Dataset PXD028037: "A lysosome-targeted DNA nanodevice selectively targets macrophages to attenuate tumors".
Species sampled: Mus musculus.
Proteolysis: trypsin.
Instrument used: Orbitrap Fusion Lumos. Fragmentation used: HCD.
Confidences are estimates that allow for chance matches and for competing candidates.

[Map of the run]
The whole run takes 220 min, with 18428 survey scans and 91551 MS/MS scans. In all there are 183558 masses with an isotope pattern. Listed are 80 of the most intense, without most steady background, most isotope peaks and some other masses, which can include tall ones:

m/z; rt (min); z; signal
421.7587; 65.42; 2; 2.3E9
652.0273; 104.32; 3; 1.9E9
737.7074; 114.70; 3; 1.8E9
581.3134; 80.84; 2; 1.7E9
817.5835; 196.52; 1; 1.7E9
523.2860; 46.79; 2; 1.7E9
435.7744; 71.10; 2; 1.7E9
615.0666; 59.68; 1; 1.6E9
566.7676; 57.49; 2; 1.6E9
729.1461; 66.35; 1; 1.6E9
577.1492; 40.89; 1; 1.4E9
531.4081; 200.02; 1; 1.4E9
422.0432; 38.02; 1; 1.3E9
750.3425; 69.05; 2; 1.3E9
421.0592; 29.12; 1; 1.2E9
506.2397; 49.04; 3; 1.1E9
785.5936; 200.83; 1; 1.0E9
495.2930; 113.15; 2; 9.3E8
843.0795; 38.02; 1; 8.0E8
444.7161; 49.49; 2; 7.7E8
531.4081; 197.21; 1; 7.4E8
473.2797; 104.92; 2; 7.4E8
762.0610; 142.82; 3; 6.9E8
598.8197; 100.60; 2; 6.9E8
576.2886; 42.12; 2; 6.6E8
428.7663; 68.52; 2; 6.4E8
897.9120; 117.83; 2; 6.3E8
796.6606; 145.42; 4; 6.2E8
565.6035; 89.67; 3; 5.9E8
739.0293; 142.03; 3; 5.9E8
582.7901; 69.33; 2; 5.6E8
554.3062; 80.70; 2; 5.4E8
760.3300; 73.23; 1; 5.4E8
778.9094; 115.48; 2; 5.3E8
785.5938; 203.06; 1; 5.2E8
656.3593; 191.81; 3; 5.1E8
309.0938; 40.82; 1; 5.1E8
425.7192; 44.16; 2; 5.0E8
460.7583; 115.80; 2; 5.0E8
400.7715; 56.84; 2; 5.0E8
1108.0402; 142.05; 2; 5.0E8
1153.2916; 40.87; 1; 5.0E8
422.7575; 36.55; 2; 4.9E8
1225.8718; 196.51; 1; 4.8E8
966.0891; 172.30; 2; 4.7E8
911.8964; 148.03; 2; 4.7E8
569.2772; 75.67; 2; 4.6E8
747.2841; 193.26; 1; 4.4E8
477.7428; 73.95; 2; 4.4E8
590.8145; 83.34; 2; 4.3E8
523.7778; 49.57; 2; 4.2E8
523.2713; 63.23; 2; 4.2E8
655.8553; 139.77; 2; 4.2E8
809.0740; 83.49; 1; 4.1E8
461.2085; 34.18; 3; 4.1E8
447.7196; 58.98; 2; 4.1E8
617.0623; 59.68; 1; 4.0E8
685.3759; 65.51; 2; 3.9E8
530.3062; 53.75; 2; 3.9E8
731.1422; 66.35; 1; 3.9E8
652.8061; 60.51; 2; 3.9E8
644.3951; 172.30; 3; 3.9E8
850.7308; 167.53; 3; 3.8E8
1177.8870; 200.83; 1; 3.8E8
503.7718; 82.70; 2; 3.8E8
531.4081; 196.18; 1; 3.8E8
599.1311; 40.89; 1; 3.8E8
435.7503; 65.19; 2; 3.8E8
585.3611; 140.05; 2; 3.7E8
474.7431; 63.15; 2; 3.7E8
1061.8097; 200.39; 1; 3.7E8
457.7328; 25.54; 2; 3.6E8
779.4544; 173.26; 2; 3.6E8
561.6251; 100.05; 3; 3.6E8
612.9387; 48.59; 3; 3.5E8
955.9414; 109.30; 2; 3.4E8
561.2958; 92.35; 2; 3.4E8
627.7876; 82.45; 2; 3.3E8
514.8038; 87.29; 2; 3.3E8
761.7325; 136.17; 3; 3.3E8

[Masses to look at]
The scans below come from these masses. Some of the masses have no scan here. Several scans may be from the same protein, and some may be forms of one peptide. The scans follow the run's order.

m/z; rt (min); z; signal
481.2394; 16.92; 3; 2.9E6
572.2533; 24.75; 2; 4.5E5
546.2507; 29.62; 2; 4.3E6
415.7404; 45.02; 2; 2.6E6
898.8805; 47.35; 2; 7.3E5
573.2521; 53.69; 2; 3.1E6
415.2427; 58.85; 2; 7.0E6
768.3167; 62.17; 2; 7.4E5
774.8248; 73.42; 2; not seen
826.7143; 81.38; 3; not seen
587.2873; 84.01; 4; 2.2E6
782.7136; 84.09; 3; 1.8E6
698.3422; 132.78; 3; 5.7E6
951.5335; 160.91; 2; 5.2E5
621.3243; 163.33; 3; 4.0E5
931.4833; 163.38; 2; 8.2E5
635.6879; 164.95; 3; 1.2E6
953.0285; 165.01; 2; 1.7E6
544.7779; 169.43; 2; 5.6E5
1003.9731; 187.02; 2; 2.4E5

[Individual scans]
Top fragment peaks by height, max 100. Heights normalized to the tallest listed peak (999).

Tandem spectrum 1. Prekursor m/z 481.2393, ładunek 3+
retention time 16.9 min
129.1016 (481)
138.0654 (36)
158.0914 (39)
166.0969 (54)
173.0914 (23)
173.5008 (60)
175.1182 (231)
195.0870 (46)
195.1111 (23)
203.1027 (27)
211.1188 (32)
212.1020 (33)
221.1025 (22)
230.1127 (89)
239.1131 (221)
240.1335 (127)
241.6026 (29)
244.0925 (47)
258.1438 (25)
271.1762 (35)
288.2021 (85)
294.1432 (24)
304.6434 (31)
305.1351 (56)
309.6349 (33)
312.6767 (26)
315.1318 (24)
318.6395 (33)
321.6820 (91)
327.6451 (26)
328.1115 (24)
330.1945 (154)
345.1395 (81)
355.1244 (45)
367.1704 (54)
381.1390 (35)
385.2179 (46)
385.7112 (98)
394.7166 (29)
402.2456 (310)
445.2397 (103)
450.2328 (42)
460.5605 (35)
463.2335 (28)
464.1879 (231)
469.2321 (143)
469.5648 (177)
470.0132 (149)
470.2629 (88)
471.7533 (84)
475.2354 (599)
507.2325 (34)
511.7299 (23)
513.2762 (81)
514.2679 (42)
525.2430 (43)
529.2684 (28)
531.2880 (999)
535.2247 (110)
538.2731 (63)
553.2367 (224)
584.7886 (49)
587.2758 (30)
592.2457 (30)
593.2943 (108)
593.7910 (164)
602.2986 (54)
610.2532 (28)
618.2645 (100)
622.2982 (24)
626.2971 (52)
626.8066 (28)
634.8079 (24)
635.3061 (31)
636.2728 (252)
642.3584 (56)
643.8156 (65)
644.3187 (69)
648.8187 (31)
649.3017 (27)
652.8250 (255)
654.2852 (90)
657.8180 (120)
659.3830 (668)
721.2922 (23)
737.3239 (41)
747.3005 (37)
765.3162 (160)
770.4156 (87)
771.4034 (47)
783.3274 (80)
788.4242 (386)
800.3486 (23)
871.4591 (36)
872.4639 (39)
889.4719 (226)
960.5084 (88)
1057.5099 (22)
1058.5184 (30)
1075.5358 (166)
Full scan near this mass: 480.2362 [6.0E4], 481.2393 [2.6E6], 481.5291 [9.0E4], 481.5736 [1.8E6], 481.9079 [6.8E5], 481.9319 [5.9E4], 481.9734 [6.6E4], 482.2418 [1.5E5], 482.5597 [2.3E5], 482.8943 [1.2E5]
Identified fragments: 158.0914 y1-NH3, 173.0914 int. AT, 175.1182 y1, 211.1188 a2, 212.1020 int. TQ-H2O, 221.1025 b2-H2O, 230.1127 int. TQ, 239.1131 b2, 240.1335 int. EK-H2O, 241.6026 b4^2+, 244.0925 int. QD, 258.1438 int. EK, 271.1762 y2-NH3, 288.2021 y2, 315.1318 int. QDA, 318.6395 b6-H2O^2+, 321.6820 y5-NH3^2+, 327.6451 b6^2+, 330.1945 y5^2+, 345.1395 int. TQD, 367.1704 b3, 385.2179 y3-NH3, 385.7112 y6-H2O^2+, 394.7166 y6^2+, 402.2456 y3, 445.2397 y7^2+, 464.1879 b4-H2O, 471.7533 y8-H2O^2+, 475.2354 precursor-H2O^3+, 511.7299 b9-H2O^2+, 513.2762 y4-H2O, 525.2430 a5, 529.2684 y9-H2O^2+, 531.2880 y4, 535.2247 b5-H2O, 538.2731 y9^2+, 553.2367 b5, 593.2943 y10-H2O^2+, 593.7910 y10-NH3^2+, 602.2986 y10^2+, 636.2728 b6-H2O, 642.3584 y5-NH3, 643.8156 y11-H2O^2+, 644.3187 y11-H2O^2+ 13C, 652.8250 y11^2+, 654.2852 b6, 659.3830 y5, 765.3162 b7-H2O, 770.4156 y6-H2O, 771.4034 y6-NH3, 783.3274 b7, 788.4242 y6, 871.4591 y7-H2O, 872.4639 y7-H2O 13C, 889.4719 y7, 960.5084 y8, 1058.5184 y9-NH3, 1075.5358 y9
Matches:
1. HTQDATEKENLR - very strong, 99%
From: Proto-oncogene vav (Vav1, P27870)

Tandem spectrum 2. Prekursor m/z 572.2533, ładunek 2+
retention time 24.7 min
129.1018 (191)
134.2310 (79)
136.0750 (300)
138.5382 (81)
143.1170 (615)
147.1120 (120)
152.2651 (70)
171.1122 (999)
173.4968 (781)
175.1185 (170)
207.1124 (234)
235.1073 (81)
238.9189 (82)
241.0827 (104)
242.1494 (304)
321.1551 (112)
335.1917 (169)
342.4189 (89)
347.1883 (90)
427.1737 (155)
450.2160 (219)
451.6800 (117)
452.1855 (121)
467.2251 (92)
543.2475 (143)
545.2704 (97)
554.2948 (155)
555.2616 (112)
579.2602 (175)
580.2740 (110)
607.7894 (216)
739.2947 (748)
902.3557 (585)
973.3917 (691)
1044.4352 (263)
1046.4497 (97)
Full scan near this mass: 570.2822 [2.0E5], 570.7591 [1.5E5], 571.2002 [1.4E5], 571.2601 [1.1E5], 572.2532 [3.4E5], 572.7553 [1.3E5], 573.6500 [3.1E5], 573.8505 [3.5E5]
Identified fragments: 129.1018 y1-H2O, 136.0750 Imm-Y, 143.1170 a2, 147.1120 y1, 171.1122 b2, 207.1124 int. AY-CO, 235.1073 int. AY, 242.1494 b3, 335.1917 y3, 450.2160 y4, 451.6800 y7^2+, 452.1855 y7^2+ 13C, 579.2602 y5, 739.2947 y6, 902.3557 y7, 973.3917 y8, 1044.4352 y9
Matches:
1. VAAYC[Carbamidomethyl]EDTSK - very strong, 99%
From: All-trans retinoic acid-induced differentiation factor (Atraid, Q6PGD0)

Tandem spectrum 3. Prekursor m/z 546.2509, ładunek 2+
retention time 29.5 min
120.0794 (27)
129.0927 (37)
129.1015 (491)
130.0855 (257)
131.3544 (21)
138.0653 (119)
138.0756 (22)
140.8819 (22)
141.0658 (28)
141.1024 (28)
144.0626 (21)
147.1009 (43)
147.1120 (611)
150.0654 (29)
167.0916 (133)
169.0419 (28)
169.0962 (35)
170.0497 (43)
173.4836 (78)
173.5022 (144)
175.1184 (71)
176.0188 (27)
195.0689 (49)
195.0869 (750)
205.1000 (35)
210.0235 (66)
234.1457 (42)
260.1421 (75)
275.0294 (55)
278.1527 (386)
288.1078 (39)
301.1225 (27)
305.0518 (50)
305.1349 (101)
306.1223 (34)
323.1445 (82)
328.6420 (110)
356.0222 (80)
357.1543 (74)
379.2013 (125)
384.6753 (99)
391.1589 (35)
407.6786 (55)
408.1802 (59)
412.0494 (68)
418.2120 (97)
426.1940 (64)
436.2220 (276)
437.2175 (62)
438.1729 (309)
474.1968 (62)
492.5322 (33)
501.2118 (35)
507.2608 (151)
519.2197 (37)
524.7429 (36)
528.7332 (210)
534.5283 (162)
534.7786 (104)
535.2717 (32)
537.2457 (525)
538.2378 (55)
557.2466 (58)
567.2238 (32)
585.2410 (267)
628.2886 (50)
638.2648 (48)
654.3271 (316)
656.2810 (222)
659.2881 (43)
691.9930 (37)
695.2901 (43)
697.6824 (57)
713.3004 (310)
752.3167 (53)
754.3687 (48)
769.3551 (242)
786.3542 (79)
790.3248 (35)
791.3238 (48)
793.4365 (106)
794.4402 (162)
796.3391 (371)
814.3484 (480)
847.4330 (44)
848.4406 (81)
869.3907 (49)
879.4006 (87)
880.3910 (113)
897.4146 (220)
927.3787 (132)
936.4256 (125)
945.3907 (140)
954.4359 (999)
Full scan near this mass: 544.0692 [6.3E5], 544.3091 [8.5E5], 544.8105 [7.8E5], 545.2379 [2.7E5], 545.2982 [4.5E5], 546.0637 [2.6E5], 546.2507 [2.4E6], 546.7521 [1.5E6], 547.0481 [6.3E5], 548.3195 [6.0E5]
Identified fragments: 120.0794 Imm-F, 129.1015 y1-H2O, 130.0855 y1-NH3, 147.1120 y1, 167.0916 a2, 195.0869 b2, 260.1421 y2-H2O, 278.1527 y2, 305.1349 b3-H2O, 306.1223 b3-NH3, 323.1445 b3, 328.6420 b6^2+, 357.1543 b7^2+, 379.2013 y3, 391.1589 int. QDF, 407.6786 b8^2+, 418.2120 y4-H2O, 436.2220 y4, 438.1729 b4, 507.2608 y5, 537.2457 precursor-H2O^2+, 557.2466 a5, 585.2410 b5, 628.2886 a6, 638.2648 b6-H2O, 654.3271 y6, 656.2810 b6, 695.2901 b7-H2O, 713.3004 b7, 769.3551 y7, 786.3542 a8, 796.3391 b8-H2O, 814.3484 b8, 879.4006 y8-H2O, 880.3910 y8-NH3, 897.4146 y8, 927.3787 b9-H2O, 936.4256 y9-H2O, 945.3907 b9, 954.4359 y9
Matches:
1. HGQDFAGTMK - very strong, 99%
From: Proto-oncogene vav (Vav1, P27870)

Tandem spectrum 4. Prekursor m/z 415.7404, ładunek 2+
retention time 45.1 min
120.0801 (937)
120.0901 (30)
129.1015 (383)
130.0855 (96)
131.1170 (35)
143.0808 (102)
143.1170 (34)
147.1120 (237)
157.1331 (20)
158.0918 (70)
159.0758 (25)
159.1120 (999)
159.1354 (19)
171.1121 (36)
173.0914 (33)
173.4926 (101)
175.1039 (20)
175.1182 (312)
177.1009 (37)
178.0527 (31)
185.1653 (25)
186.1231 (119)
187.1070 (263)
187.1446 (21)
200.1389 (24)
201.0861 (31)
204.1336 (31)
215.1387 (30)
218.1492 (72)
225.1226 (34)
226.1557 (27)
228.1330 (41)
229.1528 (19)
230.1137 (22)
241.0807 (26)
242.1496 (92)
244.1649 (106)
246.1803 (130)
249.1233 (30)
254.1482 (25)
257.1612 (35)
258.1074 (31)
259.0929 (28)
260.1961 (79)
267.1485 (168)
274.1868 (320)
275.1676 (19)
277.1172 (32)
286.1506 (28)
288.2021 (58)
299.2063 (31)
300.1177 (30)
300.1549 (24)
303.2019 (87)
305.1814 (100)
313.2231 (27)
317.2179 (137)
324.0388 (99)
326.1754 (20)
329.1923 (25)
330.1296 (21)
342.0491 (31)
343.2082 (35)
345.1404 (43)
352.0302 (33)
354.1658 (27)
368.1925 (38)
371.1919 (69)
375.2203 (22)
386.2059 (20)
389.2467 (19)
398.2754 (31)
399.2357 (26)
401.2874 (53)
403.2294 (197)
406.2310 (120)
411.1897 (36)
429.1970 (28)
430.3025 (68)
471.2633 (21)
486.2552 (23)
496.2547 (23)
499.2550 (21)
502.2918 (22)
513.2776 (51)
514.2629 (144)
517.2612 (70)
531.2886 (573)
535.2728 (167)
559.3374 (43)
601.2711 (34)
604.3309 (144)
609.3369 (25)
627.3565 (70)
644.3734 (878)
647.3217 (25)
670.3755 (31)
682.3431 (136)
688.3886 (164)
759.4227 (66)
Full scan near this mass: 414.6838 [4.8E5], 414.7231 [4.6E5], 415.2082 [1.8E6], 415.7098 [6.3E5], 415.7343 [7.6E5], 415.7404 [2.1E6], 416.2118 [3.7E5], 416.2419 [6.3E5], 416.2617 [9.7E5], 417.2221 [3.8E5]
Identified fragments: 129.1015 y1-H2O, 130.0855 y1-NH3, 147.1120 y1, 186.1231 y2-H2O, 187.1070 y2-NH3, 200.1389 b2, 204.1336 y2, 257.1612 y3-H2O, 275.1676 y3, 299.2063 b3, 386.2059 y5-NH3, 403.2294 y5, 514.2629 y6-H2O, 609.3369 b7-H2O
Matches:
1. KAVEGAAGK - moderate, 80%
2. SVIQEVR - very weak, 15%
From: Peptidyl-prolyl cis-trans isomerase FKBP5 (Fkbp5, Q64378), if the peptide is right
Apparently also in the isolation window: FFETSAK/2 at m/z 415.21, with 218.1492 y2, 305.1814 y3, 406.2310 y4, 535.2728 y5, 682.3431 y6

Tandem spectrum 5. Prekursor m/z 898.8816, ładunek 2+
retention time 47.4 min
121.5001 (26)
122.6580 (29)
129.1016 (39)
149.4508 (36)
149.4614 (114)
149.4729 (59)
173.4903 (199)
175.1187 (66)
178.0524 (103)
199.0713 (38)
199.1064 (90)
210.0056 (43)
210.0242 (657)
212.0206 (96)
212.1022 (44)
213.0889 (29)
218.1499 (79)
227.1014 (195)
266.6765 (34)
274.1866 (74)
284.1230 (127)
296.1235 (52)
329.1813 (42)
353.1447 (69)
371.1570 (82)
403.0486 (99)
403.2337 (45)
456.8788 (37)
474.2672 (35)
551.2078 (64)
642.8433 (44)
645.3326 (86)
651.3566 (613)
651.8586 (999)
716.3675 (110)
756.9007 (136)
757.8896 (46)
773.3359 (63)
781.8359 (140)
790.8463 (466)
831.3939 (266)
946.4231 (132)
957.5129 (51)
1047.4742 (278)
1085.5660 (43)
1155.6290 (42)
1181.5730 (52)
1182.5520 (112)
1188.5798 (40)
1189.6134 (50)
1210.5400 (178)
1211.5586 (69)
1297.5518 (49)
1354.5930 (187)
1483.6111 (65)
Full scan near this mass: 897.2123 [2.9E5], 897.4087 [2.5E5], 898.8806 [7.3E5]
Identified fragments: 175.1187 y1, 199.0713 b2-H2O, 274.1866 y2, 284.1230 int. PEG, 296.1235 b3-H2O, 371.1570 int. SPEG, 403.2337 y3, 645.3326 y5, 716.3675 y6, 781.8359 y14-H2O^2+, 790.8463 y14^2+, 831.3939 y7, 946.4231 y8, 1047.4742 y9, 1210.5400 y10, 1297.5518 y11, 1354.5930 y12, 1483.6111 y13
Matches:
1. ESPEGSYTDDANQEVR - very strong, 99%
From: Formin-binding protein 1-like (Fnbp1l, Q8K012)

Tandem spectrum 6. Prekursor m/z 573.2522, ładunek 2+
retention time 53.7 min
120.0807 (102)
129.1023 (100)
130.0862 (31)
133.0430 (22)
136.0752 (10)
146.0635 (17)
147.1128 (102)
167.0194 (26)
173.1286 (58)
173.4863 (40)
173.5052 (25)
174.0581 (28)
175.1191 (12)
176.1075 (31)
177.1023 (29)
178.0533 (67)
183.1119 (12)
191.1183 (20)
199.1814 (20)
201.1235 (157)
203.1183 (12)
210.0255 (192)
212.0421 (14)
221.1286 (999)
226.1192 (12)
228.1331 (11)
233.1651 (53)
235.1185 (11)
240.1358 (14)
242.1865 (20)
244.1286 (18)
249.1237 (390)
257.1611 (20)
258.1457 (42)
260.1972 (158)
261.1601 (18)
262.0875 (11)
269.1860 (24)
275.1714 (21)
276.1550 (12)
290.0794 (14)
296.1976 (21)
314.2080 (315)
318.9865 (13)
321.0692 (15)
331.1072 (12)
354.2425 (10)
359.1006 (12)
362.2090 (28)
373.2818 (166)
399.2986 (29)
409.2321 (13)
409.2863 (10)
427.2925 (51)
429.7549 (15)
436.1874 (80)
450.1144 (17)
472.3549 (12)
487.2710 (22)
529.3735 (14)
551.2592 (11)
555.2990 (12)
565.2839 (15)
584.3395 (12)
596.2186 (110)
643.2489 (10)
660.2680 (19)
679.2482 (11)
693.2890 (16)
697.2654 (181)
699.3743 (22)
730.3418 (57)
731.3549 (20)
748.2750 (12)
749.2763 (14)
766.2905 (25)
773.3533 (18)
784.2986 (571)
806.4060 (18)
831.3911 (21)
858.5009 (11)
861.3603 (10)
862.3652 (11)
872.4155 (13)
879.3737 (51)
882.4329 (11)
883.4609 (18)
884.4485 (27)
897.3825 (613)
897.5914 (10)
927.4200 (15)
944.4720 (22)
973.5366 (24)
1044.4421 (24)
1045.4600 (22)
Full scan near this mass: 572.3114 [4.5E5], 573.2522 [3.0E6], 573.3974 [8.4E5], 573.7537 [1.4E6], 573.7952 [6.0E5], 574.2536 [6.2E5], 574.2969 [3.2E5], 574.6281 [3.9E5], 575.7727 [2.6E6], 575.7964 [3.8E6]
Identified fragments: 120.0807 Imm-F, 129.1023 y1-H2O, 130.0862 y1-NH3, 133.0430 Imm-C(cam), 147.1128 y1, 173.1286 int. LS-CO, 183.1119 int. LS-H2O, 201.1235 int. LS, 221.1286 a2, 233.1651 int. FL-CO, 249.1237 b2, 258.1457 y2-H2O, 261.1601 int. FL, 262.0875 int. TC[Carbamidomethyl], 276.1550 y2, 290.0794 int. C[Carbamidomethyl]E, 321.0692 int. C[Carbamidomethyl]C[Carbamidomethyl], 362.2090 b3, 436.1874 y3, 450.1144 int. C[Carbamidomethyl]C[Carbamidomethyl]E, 596.2186 y4, 679.2482 y5-H2O, 697.2654 y5, 766.2905 y6-H2O, 784.2986 y6, 879.3737 y7-H2O, 897.3825 y7, 1044.4421 y8
Matches:
1. TFLSTC[Carbamidomethyl]C[Carbamidomethyl]EK - very strong, 99%
From: Proto-oncogene vav (Vav1, P27870)

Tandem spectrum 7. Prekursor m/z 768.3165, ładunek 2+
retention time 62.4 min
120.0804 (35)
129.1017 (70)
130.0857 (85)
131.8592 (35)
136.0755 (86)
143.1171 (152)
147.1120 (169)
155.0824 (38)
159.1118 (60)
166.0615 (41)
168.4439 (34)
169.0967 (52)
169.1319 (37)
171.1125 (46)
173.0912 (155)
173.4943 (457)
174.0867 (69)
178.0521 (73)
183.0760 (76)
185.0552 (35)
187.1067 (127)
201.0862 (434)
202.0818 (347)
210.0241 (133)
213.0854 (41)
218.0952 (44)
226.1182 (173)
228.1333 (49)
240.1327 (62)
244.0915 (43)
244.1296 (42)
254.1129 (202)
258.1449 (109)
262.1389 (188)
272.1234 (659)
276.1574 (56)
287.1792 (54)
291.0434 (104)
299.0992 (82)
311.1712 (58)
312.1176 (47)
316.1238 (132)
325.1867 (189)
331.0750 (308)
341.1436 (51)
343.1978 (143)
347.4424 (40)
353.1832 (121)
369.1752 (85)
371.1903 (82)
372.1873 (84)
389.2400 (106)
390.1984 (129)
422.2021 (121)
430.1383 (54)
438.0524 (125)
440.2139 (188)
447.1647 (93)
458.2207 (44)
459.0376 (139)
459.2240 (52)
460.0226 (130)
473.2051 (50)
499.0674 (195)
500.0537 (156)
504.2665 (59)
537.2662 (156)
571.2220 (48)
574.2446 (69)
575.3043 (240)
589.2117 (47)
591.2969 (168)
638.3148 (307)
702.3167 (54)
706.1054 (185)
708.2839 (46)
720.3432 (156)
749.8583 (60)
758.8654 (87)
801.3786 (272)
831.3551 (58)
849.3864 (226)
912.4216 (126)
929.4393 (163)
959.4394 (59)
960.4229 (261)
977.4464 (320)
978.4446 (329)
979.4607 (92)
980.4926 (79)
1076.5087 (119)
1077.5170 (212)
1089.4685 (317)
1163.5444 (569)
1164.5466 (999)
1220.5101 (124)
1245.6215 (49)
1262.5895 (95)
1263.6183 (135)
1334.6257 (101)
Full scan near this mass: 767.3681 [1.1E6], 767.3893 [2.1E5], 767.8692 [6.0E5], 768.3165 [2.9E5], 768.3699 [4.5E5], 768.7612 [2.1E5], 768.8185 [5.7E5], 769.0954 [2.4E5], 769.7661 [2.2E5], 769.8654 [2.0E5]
Identified fragments: 120.0804 Imm-F, 129.1017 y1-H2O, 130.0857 y1-NH3, 136.0755 Imm-Y, 147.1120 y1, 174.0867 a2, 185.0552 b2-NH3, 202.0818 b2, 244.1296 y2-H2O, 262.1389 y2, 299.0992 b3-NH3, 316.1238 b3, 372.1873 y3-H2O, 390.1984 y3, 430.1383 b4-NH3, 447.1647 b4, 537.2662 y4, 638.3148 y5, 801.3786 y6, 929.4393 y7, 1089.4685 y8, 1220.5101 y9
Matches:
1. NSNMC[Carbamidomethyl]QYTFQDK - very strong, 99%
From: TRAF-interacting protein with FHA domain-containing protein A (Tifa, Q793I8)
Apparently also in the isolation window: EAAVSVQEESDLEK/2 at m/z 767.37, with 201.0862 b2, 272.1234 b3, 276.1574 y2, 371.1903 b4, 389.2400 y3, 458.2207 b5, 504.2665 y4, 591.2969 y5, 720.3432 y6, 849.3864 y7, 977.4464 y8, 1076.5087 y9, 1163.5444 y10

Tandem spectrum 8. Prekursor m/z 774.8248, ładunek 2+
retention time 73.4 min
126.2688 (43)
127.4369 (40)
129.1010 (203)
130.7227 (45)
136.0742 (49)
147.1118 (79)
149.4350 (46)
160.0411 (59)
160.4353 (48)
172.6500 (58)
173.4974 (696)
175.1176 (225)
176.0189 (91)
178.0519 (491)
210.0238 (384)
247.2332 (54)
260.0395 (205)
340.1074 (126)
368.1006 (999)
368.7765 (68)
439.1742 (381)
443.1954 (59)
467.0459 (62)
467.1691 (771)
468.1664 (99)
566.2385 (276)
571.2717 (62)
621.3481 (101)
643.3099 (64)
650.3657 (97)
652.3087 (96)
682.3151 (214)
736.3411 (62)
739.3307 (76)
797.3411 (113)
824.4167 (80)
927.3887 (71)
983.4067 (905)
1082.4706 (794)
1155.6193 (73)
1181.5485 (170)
Identified fragments: 175.1176 y1, 340.1074 a3, 368.1006 b3, 439.1742 a4, 467.1691 b4, 566.2385 b5, 682.3151 y6, 797.3411 y7, 983.4067 y9, 1082.4706 y10, 1181.5485 y11
Matches:
1. C[Pyro-carbamidomethyl]SHVVGEDSFASDR - weak, 40%
From: Wings apart-like protein homolog (Wapl, Q65Z40), if the peptide is right

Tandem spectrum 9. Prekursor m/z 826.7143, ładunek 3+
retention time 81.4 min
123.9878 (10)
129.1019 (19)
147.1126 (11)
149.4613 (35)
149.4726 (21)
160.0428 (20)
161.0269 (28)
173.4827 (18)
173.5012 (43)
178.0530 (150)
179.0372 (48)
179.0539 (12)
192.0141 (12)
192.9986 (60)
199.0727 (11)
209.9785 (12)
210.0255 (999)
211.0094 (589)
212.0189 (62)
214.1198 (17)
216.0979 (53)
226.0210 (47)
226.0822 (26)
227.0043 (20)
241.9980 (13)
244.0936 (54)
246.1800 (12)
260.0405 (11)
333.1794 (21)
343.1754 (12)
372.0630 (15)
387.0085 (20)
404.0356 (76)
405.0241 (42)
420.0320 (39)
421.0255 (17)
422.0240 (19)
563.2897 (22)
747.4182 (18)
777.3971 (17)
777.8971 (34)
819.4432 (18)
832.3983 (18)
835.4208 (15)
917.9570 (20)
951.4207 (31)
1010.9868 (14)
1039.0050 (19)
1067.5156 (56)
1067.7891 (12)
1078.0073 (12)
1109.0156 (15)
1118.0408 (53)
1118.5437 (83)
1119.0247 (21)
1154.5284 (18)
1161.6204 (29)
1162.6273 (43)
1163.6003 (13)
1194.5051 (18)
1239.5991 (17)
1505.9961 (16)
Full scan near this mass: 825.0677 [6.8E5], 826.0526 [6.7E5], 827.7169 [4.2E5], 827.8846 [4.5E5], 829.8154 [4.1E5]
Identified fragments: 147.1126 y1, 216.0979 a2, 226.0822 b2-H2O, 244.0936 b2, 333.1794 y3, 832.3983 y14^2+, 951.4207 y8, 1039.0050 y19^2+, 1067.5156 y20^2+, 1109.0156 y21-H2O^2+, 1118.0408 y21^2+, 1118.5437 y21^2+ 13C, 1194.5051 y10
Matches:
1. NETGGGEGIEVLKNEPYENDGEK - strong, 90%
From: Phosphatidylinositol transfer protein beta isoform (Pitpnb, P53811)

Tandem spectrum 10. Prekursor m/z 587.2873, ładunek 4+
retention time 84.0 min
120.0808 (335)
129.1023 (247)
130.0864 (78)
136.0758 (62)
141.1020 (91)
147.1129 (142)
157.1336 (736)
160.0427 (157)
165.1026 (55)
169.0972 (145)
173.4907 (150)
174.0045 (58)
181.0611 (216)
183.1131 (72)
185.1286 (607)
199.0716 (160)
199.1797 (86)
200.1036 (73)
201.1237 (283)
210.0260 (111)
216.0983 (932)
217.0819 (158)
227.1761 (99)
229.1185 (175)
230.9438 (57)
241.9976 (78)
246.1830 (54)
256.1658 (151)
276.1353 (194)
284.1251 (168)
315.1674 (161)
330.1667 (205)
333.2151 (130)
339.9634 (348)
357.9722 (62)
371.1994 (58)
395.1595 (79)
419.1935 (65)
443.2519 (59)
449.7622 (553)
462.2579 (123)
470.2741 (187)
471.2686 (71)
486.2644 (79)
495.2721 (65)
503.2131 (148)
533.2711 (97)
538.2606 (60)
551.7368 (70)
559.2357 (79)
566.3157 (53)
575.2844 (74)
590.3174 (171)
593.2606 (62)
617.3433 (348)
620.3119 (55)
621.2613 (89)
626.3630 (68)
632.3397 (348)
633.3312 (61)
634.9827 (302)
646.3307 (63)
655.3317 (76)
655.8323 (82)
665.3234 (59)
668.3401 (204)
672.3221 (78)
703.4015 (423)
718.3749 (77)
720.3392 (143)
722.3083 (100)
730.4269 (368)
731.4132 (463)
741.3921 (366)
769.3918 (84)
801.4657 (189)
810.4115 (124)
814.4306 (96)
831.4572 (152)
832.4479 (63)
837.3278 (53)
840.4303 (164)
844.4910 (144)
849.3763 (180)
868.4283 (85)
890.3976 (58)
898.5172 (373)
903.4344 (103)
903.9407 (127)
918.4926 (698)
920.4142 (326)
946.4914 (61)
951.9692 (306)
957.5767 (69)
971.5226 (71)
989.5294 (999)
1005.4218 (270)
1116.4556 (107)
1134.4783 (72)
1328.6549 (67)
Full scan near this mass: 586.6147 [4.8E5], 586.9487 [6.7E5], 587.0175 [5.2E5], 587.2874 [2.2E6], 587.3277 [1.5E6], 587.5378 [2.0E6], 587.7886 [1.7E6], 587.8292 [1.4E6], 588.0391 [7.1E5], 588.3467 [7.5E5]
Identified fragments: 120.0808 Imm-F, 129.1023 y1-H2O, 130.0864 y1-NH3, 136.0758 Imm-Y, 147.1129 y1, 199.0716 b2-NH3, 216.0983 b2, 246.1830 y2, 284.1251 int. PAD, 315.1674 b3, 333.2151 y3, 449.7622 y8^2+, 470.2741 y4, 575.2844 int. PADYK, 617.3433 y5, 620.3119 y11-H2O^2+, 634.9827 y17^3+, 730.4269 y6, 801.4657 y7, 810.4115 y14^2+, 890.3976 b8, 898.5172 y8, 903.4344 y16^2+, 903.9407 y16^2+ 13C, 951.9692 y17^2+, 1328.6549 y12
Matches:
1. SQVEPADYKADEDPALFHSVK - very strong, 99%
From: Phosphatidylinositol transfer protein beta isoform (Pitpnb, P53811)
Apparently also in the isolation window: ALASQLQDSLK/2 at m/z 587.33, with 185.1286 b2, 256.1658 b3, 462.2579 y4, 590.3174 y5, 703.4015 y6, 831.4572 y7, 918.4926 y8, 989.5294 y9

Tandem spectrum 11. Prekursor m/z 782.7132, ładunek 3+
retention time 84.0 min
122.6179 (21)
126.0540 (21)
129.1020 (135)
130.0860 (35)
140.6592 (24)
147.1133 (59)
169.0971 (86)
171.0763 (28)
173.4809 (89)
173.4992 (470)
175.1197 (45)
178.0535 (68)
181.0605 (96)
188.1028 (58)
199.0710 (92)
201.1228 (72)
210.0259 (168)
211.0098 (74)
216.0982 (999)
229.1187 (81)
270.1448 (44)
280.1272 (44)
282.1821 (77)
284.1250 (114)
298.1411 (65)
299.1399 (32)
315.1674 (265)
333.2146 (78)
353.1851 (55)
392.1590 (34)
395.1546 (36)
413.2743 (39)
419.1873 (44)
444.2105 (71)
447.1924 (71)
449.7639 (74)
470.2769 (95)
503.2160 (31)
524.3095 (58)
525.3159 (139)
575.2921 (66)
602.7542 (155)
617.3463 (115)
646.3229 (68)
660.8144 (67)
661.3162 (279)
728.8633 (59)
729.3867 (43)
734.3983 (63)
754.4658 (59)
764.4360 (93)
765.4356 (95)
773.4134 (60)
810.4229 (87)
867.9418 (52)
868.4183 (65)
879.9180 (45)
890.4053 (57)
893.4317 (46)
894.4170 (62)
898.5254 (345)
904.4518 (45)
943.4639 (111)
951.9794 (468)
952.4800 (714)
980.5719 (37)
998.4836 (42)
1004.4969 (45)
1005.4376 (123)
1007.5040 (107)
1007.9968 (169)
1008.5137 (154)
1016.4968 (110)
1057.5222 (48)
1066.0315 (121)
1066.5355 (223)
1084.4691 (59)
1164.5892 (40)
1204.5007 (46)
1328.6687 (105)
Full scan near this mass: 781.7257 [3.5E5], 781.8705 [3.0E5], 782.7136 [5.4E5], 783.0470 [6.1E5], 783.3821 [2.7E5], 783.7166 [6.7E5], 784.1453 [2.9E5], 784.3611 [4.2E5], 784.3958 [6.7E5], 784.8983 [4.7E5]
The same neutral mass as scan 10, at another charge and at about the same time. The peaks in common include scan 10's y3, y4, y5, y8, y8^2+, y12, y14^2+ and y17^2+.
Identified fragments: 129.1020 y1-H2O, 130.0860 y1-NH3, 147.1133 y1, 169.0971 int. PA, 188.1028 a2, 199.0710 b2-NH3, 216.0982 b2, 229.1187 int. VE, 282.1821 int. PAL, 284.1250 int. PAD, 298.1411 b3-NH3, 315.1674 b3, 333.2146 y3, 444.2105 b4, 447.1924 int. PADY, 449.7639 y8^2+, 470.2769 y4, 575.2921 int. PADYK, 617.3463 y5, 646.3229 int. PADYKA, 728.8633 y13^2+, 810.4229 y14^2+, 867.9418 y15^2+, 890.4053 b8, 894.4170 y16-H2O^2+, 898.5254 y8, 943.4639 y17-NH3^2+, 951.9794 y17^2+, 952.4800 y17^2+ 13C, 998.4836 b18-H2O^2+, 1007.5040 y18-H2O^2+, 1007.9968 y18-NH3^2+, 1016.4968 y18^2+, 1057.5222 y19-NH3^2+, 1066.0315 y19^2+, 1066.5355 y19^2+ 13C, 1328.6687 y12
Matches:
1. SQVEPADYKADEDPALFHSVK - very strong, 99%
From: Phosphatidylinositol transfer protein beta isoform (Pitpnb, P53811)

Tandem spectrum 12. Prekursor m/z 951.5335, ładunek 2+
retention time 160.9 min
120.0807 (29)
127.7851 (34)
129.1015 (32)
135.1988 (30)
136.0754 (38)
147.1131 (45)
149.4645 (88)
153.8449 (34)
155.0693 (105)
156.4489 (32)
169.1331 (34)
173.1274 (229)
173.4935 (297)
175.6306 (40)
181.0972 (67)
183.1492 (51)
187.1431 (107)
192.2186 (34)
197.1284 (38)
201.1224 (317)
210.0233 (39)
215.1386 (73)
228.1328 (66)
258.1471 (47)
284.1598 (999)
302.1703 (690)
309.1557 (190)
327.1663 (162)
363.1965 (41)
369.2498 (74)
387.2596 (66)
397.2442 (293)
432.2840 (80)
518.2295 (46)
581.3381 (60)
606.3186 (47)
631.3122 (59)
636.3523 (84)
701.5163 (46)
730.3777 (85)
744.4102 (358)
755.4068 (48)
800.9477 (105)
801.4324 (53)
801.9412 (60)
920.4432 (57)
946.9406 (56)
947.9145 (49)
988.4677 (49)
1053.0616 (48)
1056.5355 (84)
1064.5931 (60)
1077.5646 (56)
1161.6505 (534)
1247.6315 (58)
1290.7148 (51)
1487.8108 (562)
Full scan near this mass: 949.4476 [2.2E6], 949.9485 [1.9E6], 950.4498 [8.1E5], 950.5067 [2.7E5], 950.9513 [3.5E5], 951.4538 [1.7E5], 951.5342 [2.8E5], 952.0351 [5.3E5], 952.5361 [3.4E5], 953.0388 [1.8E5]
Identified fragments: 129.1015 y1-H2O, 136.0754 Imm-Y, 147.1131 y1, 173.1274 a2, 187.1431 int. TI-CO, 197.1284 int. TI-H2O, 201.1224 b2, 215.1386 int. TI, 284.1598 b3-H2O, 302.1703 b3, 309.1557 int. PTQ-H2O, 327.1663 int. PTQ, 397.2442 b4-H2O, 432.2840 y4, 581.3381 y10^2+, 631.3122 int. PYQEI, 636.3523 y11-H2O^2+, 730.3777 int. PYQEIV, 744.4102 y13^2+, 800.9477 y14^2+, 1064.5931 y9, 1161.6505 y10, 1487.8108 y13
Matches:
1. TVTIPTQPYQEIVTALK - strong, 90%
From: Wings apart-like protein homolog (Wapl, Q65Z40)

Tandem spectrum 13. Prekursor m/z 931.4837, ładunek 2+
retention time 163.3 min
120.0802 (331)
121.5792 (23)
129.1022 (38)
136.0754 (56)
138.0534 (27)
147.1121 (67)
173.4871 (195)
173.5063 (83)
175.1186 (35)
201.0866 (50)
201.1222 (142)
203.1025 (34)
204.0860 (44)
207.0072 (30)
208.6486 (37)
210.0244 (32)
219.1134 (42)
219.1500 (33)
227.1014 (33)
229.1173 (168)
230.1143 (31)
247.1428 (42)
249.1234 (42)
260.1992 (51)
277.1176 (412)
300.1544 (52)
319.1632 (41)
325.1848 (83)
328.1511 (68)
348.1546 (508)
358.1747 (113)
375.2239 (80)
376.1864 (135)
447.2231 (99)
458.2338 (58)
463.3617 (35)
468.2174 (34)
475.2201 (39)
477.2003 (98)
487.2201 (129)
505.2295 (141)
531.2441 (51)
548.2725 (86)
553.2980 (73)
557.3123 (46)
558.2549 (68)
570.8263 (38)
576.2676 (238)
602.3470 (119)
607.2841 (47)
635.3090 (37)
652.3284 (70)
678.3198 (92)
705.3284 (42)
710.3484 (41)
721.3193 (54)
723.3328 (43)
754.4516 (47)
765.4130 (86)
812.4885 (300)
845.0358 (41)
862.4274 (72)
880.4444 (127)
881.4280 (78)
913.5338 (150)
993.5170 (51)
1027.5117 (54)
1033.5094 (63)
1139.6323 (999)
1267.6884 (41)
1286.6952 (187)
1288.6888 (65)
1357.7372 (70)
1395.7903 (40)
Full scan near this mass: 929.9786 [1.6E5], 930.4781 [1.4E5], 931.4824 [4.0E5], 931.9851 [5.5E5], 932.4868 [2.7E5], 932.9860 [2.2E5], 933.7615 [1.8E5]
Identified fragments: 120.0802 Imm-F, 129.1022 y1-H2O, 147.1121 y1, 201.0866 int. EA, 201.1222 a2, 219.1134 int. AF, 219.1500 int. VF-CO, 227.1014 int. PE, 229.1173 b2, 247.1428 int. VF, 249.1234 int. FE-CO, 260.1992 y2, 277.1176 int. FE, 325.1848 int. PIN, 328.1511 int. PET, 348.1546 int. FEA, 358.1747 b3-H2O, 375.2239 y3, 376.1864 b3, 447.2231 int. VFEA, 475.2201 int. FPET, 487.2201 b4-H2O, 505.2295 b4, 548.2725 a5, 553.2980 int. PINID, 558.2549 b5-H2O, 576.2676 b5, 602.3470 y5, 652.3284 int. PETPIN, 705.3284 b6-H2O, 723.3328 b6, 812.4885 y7, 913.5338 y8, 1139.6323 y10, 1286.6952 y11, 1357.7372 y12
Matches:
1. EVFEAFPETPINIDIK - very strong, 99%
From: Lysophospholipase D GDPD1 (Gdpd1, Q9CRY7)

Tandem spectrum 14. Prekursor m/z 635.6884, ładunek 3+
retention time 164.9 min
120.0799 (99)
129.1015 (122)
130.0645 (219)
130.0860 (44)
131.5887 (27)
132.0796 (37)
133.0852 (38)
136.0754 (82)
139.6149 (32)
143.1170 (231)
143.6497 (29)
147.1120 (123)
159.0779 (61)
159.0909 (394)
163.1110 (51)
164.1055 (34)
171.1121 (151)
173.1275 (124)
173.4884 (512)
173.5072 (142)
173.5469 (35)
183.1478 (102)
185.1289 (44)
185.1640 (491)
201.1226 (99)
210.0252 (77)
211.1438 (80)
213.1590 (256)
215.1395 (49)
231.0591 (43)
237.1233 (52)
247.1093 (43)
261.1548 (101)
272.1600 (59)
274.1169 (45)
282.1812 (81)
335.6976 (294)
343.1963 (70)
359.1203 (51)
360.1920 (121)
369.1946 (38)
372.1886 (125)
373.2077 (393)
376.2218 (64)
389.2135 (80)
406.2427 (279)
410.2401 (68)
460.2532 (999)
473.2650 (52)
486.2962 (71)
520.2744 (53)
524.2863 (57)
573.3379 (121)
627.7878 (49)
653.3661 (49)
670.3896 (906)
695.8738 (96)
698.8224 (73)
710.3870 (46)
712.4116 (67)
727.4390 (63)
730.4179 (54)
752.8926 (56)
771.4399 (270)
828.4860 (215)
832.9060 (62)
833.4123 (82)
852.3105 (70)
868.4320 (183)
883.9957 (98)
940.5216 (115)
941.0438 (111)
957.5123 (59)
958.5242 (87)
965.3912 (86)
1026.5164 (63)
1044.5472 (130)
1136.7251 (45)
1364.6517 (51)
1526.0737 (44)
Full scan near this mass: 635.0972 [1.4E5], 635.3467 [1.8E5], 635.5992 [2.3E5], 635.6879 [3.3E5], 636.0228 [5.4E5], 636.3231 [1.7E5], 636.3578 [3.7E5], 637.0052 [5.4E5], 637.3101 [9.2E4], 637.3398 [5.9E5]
Identified fragments: 129.1015 y1-H2O, 130.0860 y1-NH3, 136.0754 Imm-Y, 147.1120 y1, 159.0779 int. SA, 159.0909 Imm-W, 173.1275 int. LS-CO, 183.1478 int. PI-CO, 185.1289 int. AL, 185.1640 a2, 201.1226 int. LS, 211.1438 int. PI, 213.1590 b2, 215.1395 int. TL, 261.1548 y2, 272.1600 int. LSA, 274.1169 int. SW, 282.1812 int. PIA, 335.6976 y6^2+, 372.1886 y3-NH3, 373.2077 int. TLSA, 376.2218 b3, 389.2135 y3, 410.2401 int. PIAQ, 460.2532 y4, 573.3379 y5, 653.3661 y6-NH3, 670.3896 y6, 730.4179 b7-H2O, 771.4399 y7, 957.5123 y8, 1044.5472 y9
Matches:
1. VIYTLSALSWTPIAQNK - very strong, 99%
From: Proto-oncogene vav (Vav1, P27870)

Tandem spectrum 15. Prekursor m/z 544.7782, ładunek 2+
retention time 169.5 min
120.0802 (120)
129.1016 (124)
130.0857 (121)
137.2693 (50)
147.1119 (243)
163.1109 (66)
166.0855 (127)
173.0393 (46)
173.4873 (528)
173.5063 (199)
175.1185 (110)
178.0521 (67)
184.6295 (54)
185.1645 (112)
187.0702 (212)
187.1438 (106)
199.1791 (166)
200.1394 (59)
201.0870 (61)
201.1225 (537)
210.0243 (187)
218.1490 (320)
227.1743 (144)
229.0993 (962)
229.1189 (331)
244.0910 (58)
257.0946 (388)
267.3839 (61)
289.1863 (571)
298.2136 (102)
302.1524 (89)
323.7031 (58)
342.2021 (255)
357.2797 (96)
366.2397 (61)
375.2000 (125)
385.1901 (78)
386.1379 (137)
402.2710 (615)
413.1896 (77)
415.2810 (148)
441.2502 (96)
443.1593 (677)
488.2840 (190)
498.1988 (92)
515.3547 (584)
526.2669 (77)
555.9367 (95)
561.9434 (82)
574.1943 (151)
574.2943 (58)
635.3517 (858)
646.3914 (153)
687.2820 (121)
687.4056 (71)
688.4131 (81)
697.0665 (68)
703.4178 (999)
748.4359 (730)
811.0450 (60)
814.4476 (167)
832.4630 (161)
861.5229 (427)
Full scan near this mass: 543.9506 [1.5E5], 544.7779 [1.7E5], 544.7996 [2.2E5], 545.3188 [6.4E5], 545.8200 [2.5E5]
Identified fragments: 129.1016 y1-H2O, 130.0857 y1-NH3, 147.1119 y1, 187.0702 int. EG, 199.1791 int. IL-CO, 200.1394 y2-H2O, 201.1225 y2-NH3, 218.1490 y2, 227.1743 int. IL, 229.0993 a2, 257.0946 b2, 289.1863 y3, 298.2136 int. ILA, 302.1524 int. GMI, 323.7031 y6^2+, 386.1379 b3, 402.2710 y4, 443.1593 b4, 515.3547 y5, 574.1943 b5, 646.3914 y6, 687.2820 b6, 703.4178 y7, 814.4476 y8-H2O, 832.4630 y8
Matches:
1. C[Pyro-carbamidomethyl]LEGMILAAK - moderate, 75%
From: Formin-binding protein 1-like (Fnbp1l, Q8K012), if the peptide is right

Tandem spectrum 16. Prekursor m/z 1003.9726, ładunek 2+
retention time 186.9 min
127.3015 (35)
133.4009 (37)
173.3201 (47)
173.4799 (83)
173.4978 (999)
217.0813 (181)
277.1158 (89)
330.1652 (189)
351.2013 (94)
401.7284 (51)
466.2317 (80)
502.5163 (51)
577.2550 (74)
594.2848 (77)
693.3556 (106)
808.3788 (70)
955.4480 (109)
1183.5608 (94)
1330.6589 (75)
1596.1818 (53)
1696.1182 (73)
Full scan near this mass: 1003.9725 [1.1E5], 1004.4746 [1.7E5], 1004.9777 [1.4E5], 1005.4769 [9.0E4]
Identified fragments: 217.0813 b2, 277.1158 int. FE, 330.1652 b3, 351.2013 y3, 466.2317 y4, 577.2550 y5-NH3, 594.2848 y5, 693.3556 y6, 808.3788 y7, 955.4480 y8, 1183.5608 y10
Matches:
1. SELFEAFDLFDVQDFGK - very strong, 99%
From: Proto-oncogene vav (Vav1, P27870)

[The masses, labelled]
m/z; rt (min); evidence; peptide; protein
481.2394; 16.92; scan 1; HTQDATEKENLR; Vav1
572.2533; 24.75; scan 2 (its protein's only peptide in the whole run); VAAYC[Carbamidomethyl]EDTSK; Atraid (rests on one peptide)
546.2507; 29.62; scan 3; HGQDFAGTMK; Vav1
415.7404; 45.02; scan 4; KAVEGAAGK (uncertain); Fkbp5, if the peptide is right
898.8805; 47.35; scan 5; ESPEGSYTDDANQEVR; Fnbp1l
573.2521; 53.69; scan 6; TFLSTC[Carbamidomethyl]C[Carbamidomethyl]EK; Vav1
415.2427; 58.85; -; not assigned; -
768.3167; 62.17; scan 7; NSNMC[Carbamidomethyl]QYTFQDK; Tifa
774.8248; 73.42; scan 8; C[Pyro-carbamidomethyl]SHVVGEDSFASDR (only a guess); Wapl, if the peptide is right
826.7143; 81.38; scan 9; NETGGGEGIEVLKNEPYENDGEK; Pitpnb
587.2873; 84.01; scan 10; SQVEPADYKADEDPALFHSVK; Pitpnb
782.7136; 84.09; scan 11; SQVEPADYKADEDPALFHSVK; Pitpnb
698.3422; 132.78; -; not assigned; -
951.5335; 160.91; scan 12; TVTIPTQPYQEIVTALK; Wapl
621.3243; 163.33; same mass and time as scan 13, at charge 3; EVFEAFPETPINIDIK; Gdpd1
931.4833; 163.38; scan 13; EVFEAFPETPINIDIK; Gdpd1
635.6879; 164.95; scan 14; VIYTLSALSWTPIAQNK; Vav1
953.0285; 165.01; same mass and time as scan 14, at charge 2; VIYTLSALSWTPIAQNK; Vav1
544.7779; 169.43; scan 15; C[Pyro-carbamidomethyl]LEGMILAAK (uncertain); Fnbp1l, if the peptide is right
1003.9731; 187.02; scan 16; SELFEAFDLFDVQDFGK; Vav1

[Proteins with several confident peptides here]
- Scans 1, 3, 6, 14 and 16: 5 peptides of Proto-oncogene vav (Vav1, P27870). These scans cover residues 77-85, 91-124, 346-357 and 567-576 of its 845 residues.
- Scans 9, 10 and 11: 2 peptides of Phosphatidylinositol transfer protein beta isoform (Pitpnb, P53811). These scans cover residues 32-54 and 147-167 of its 271 residues.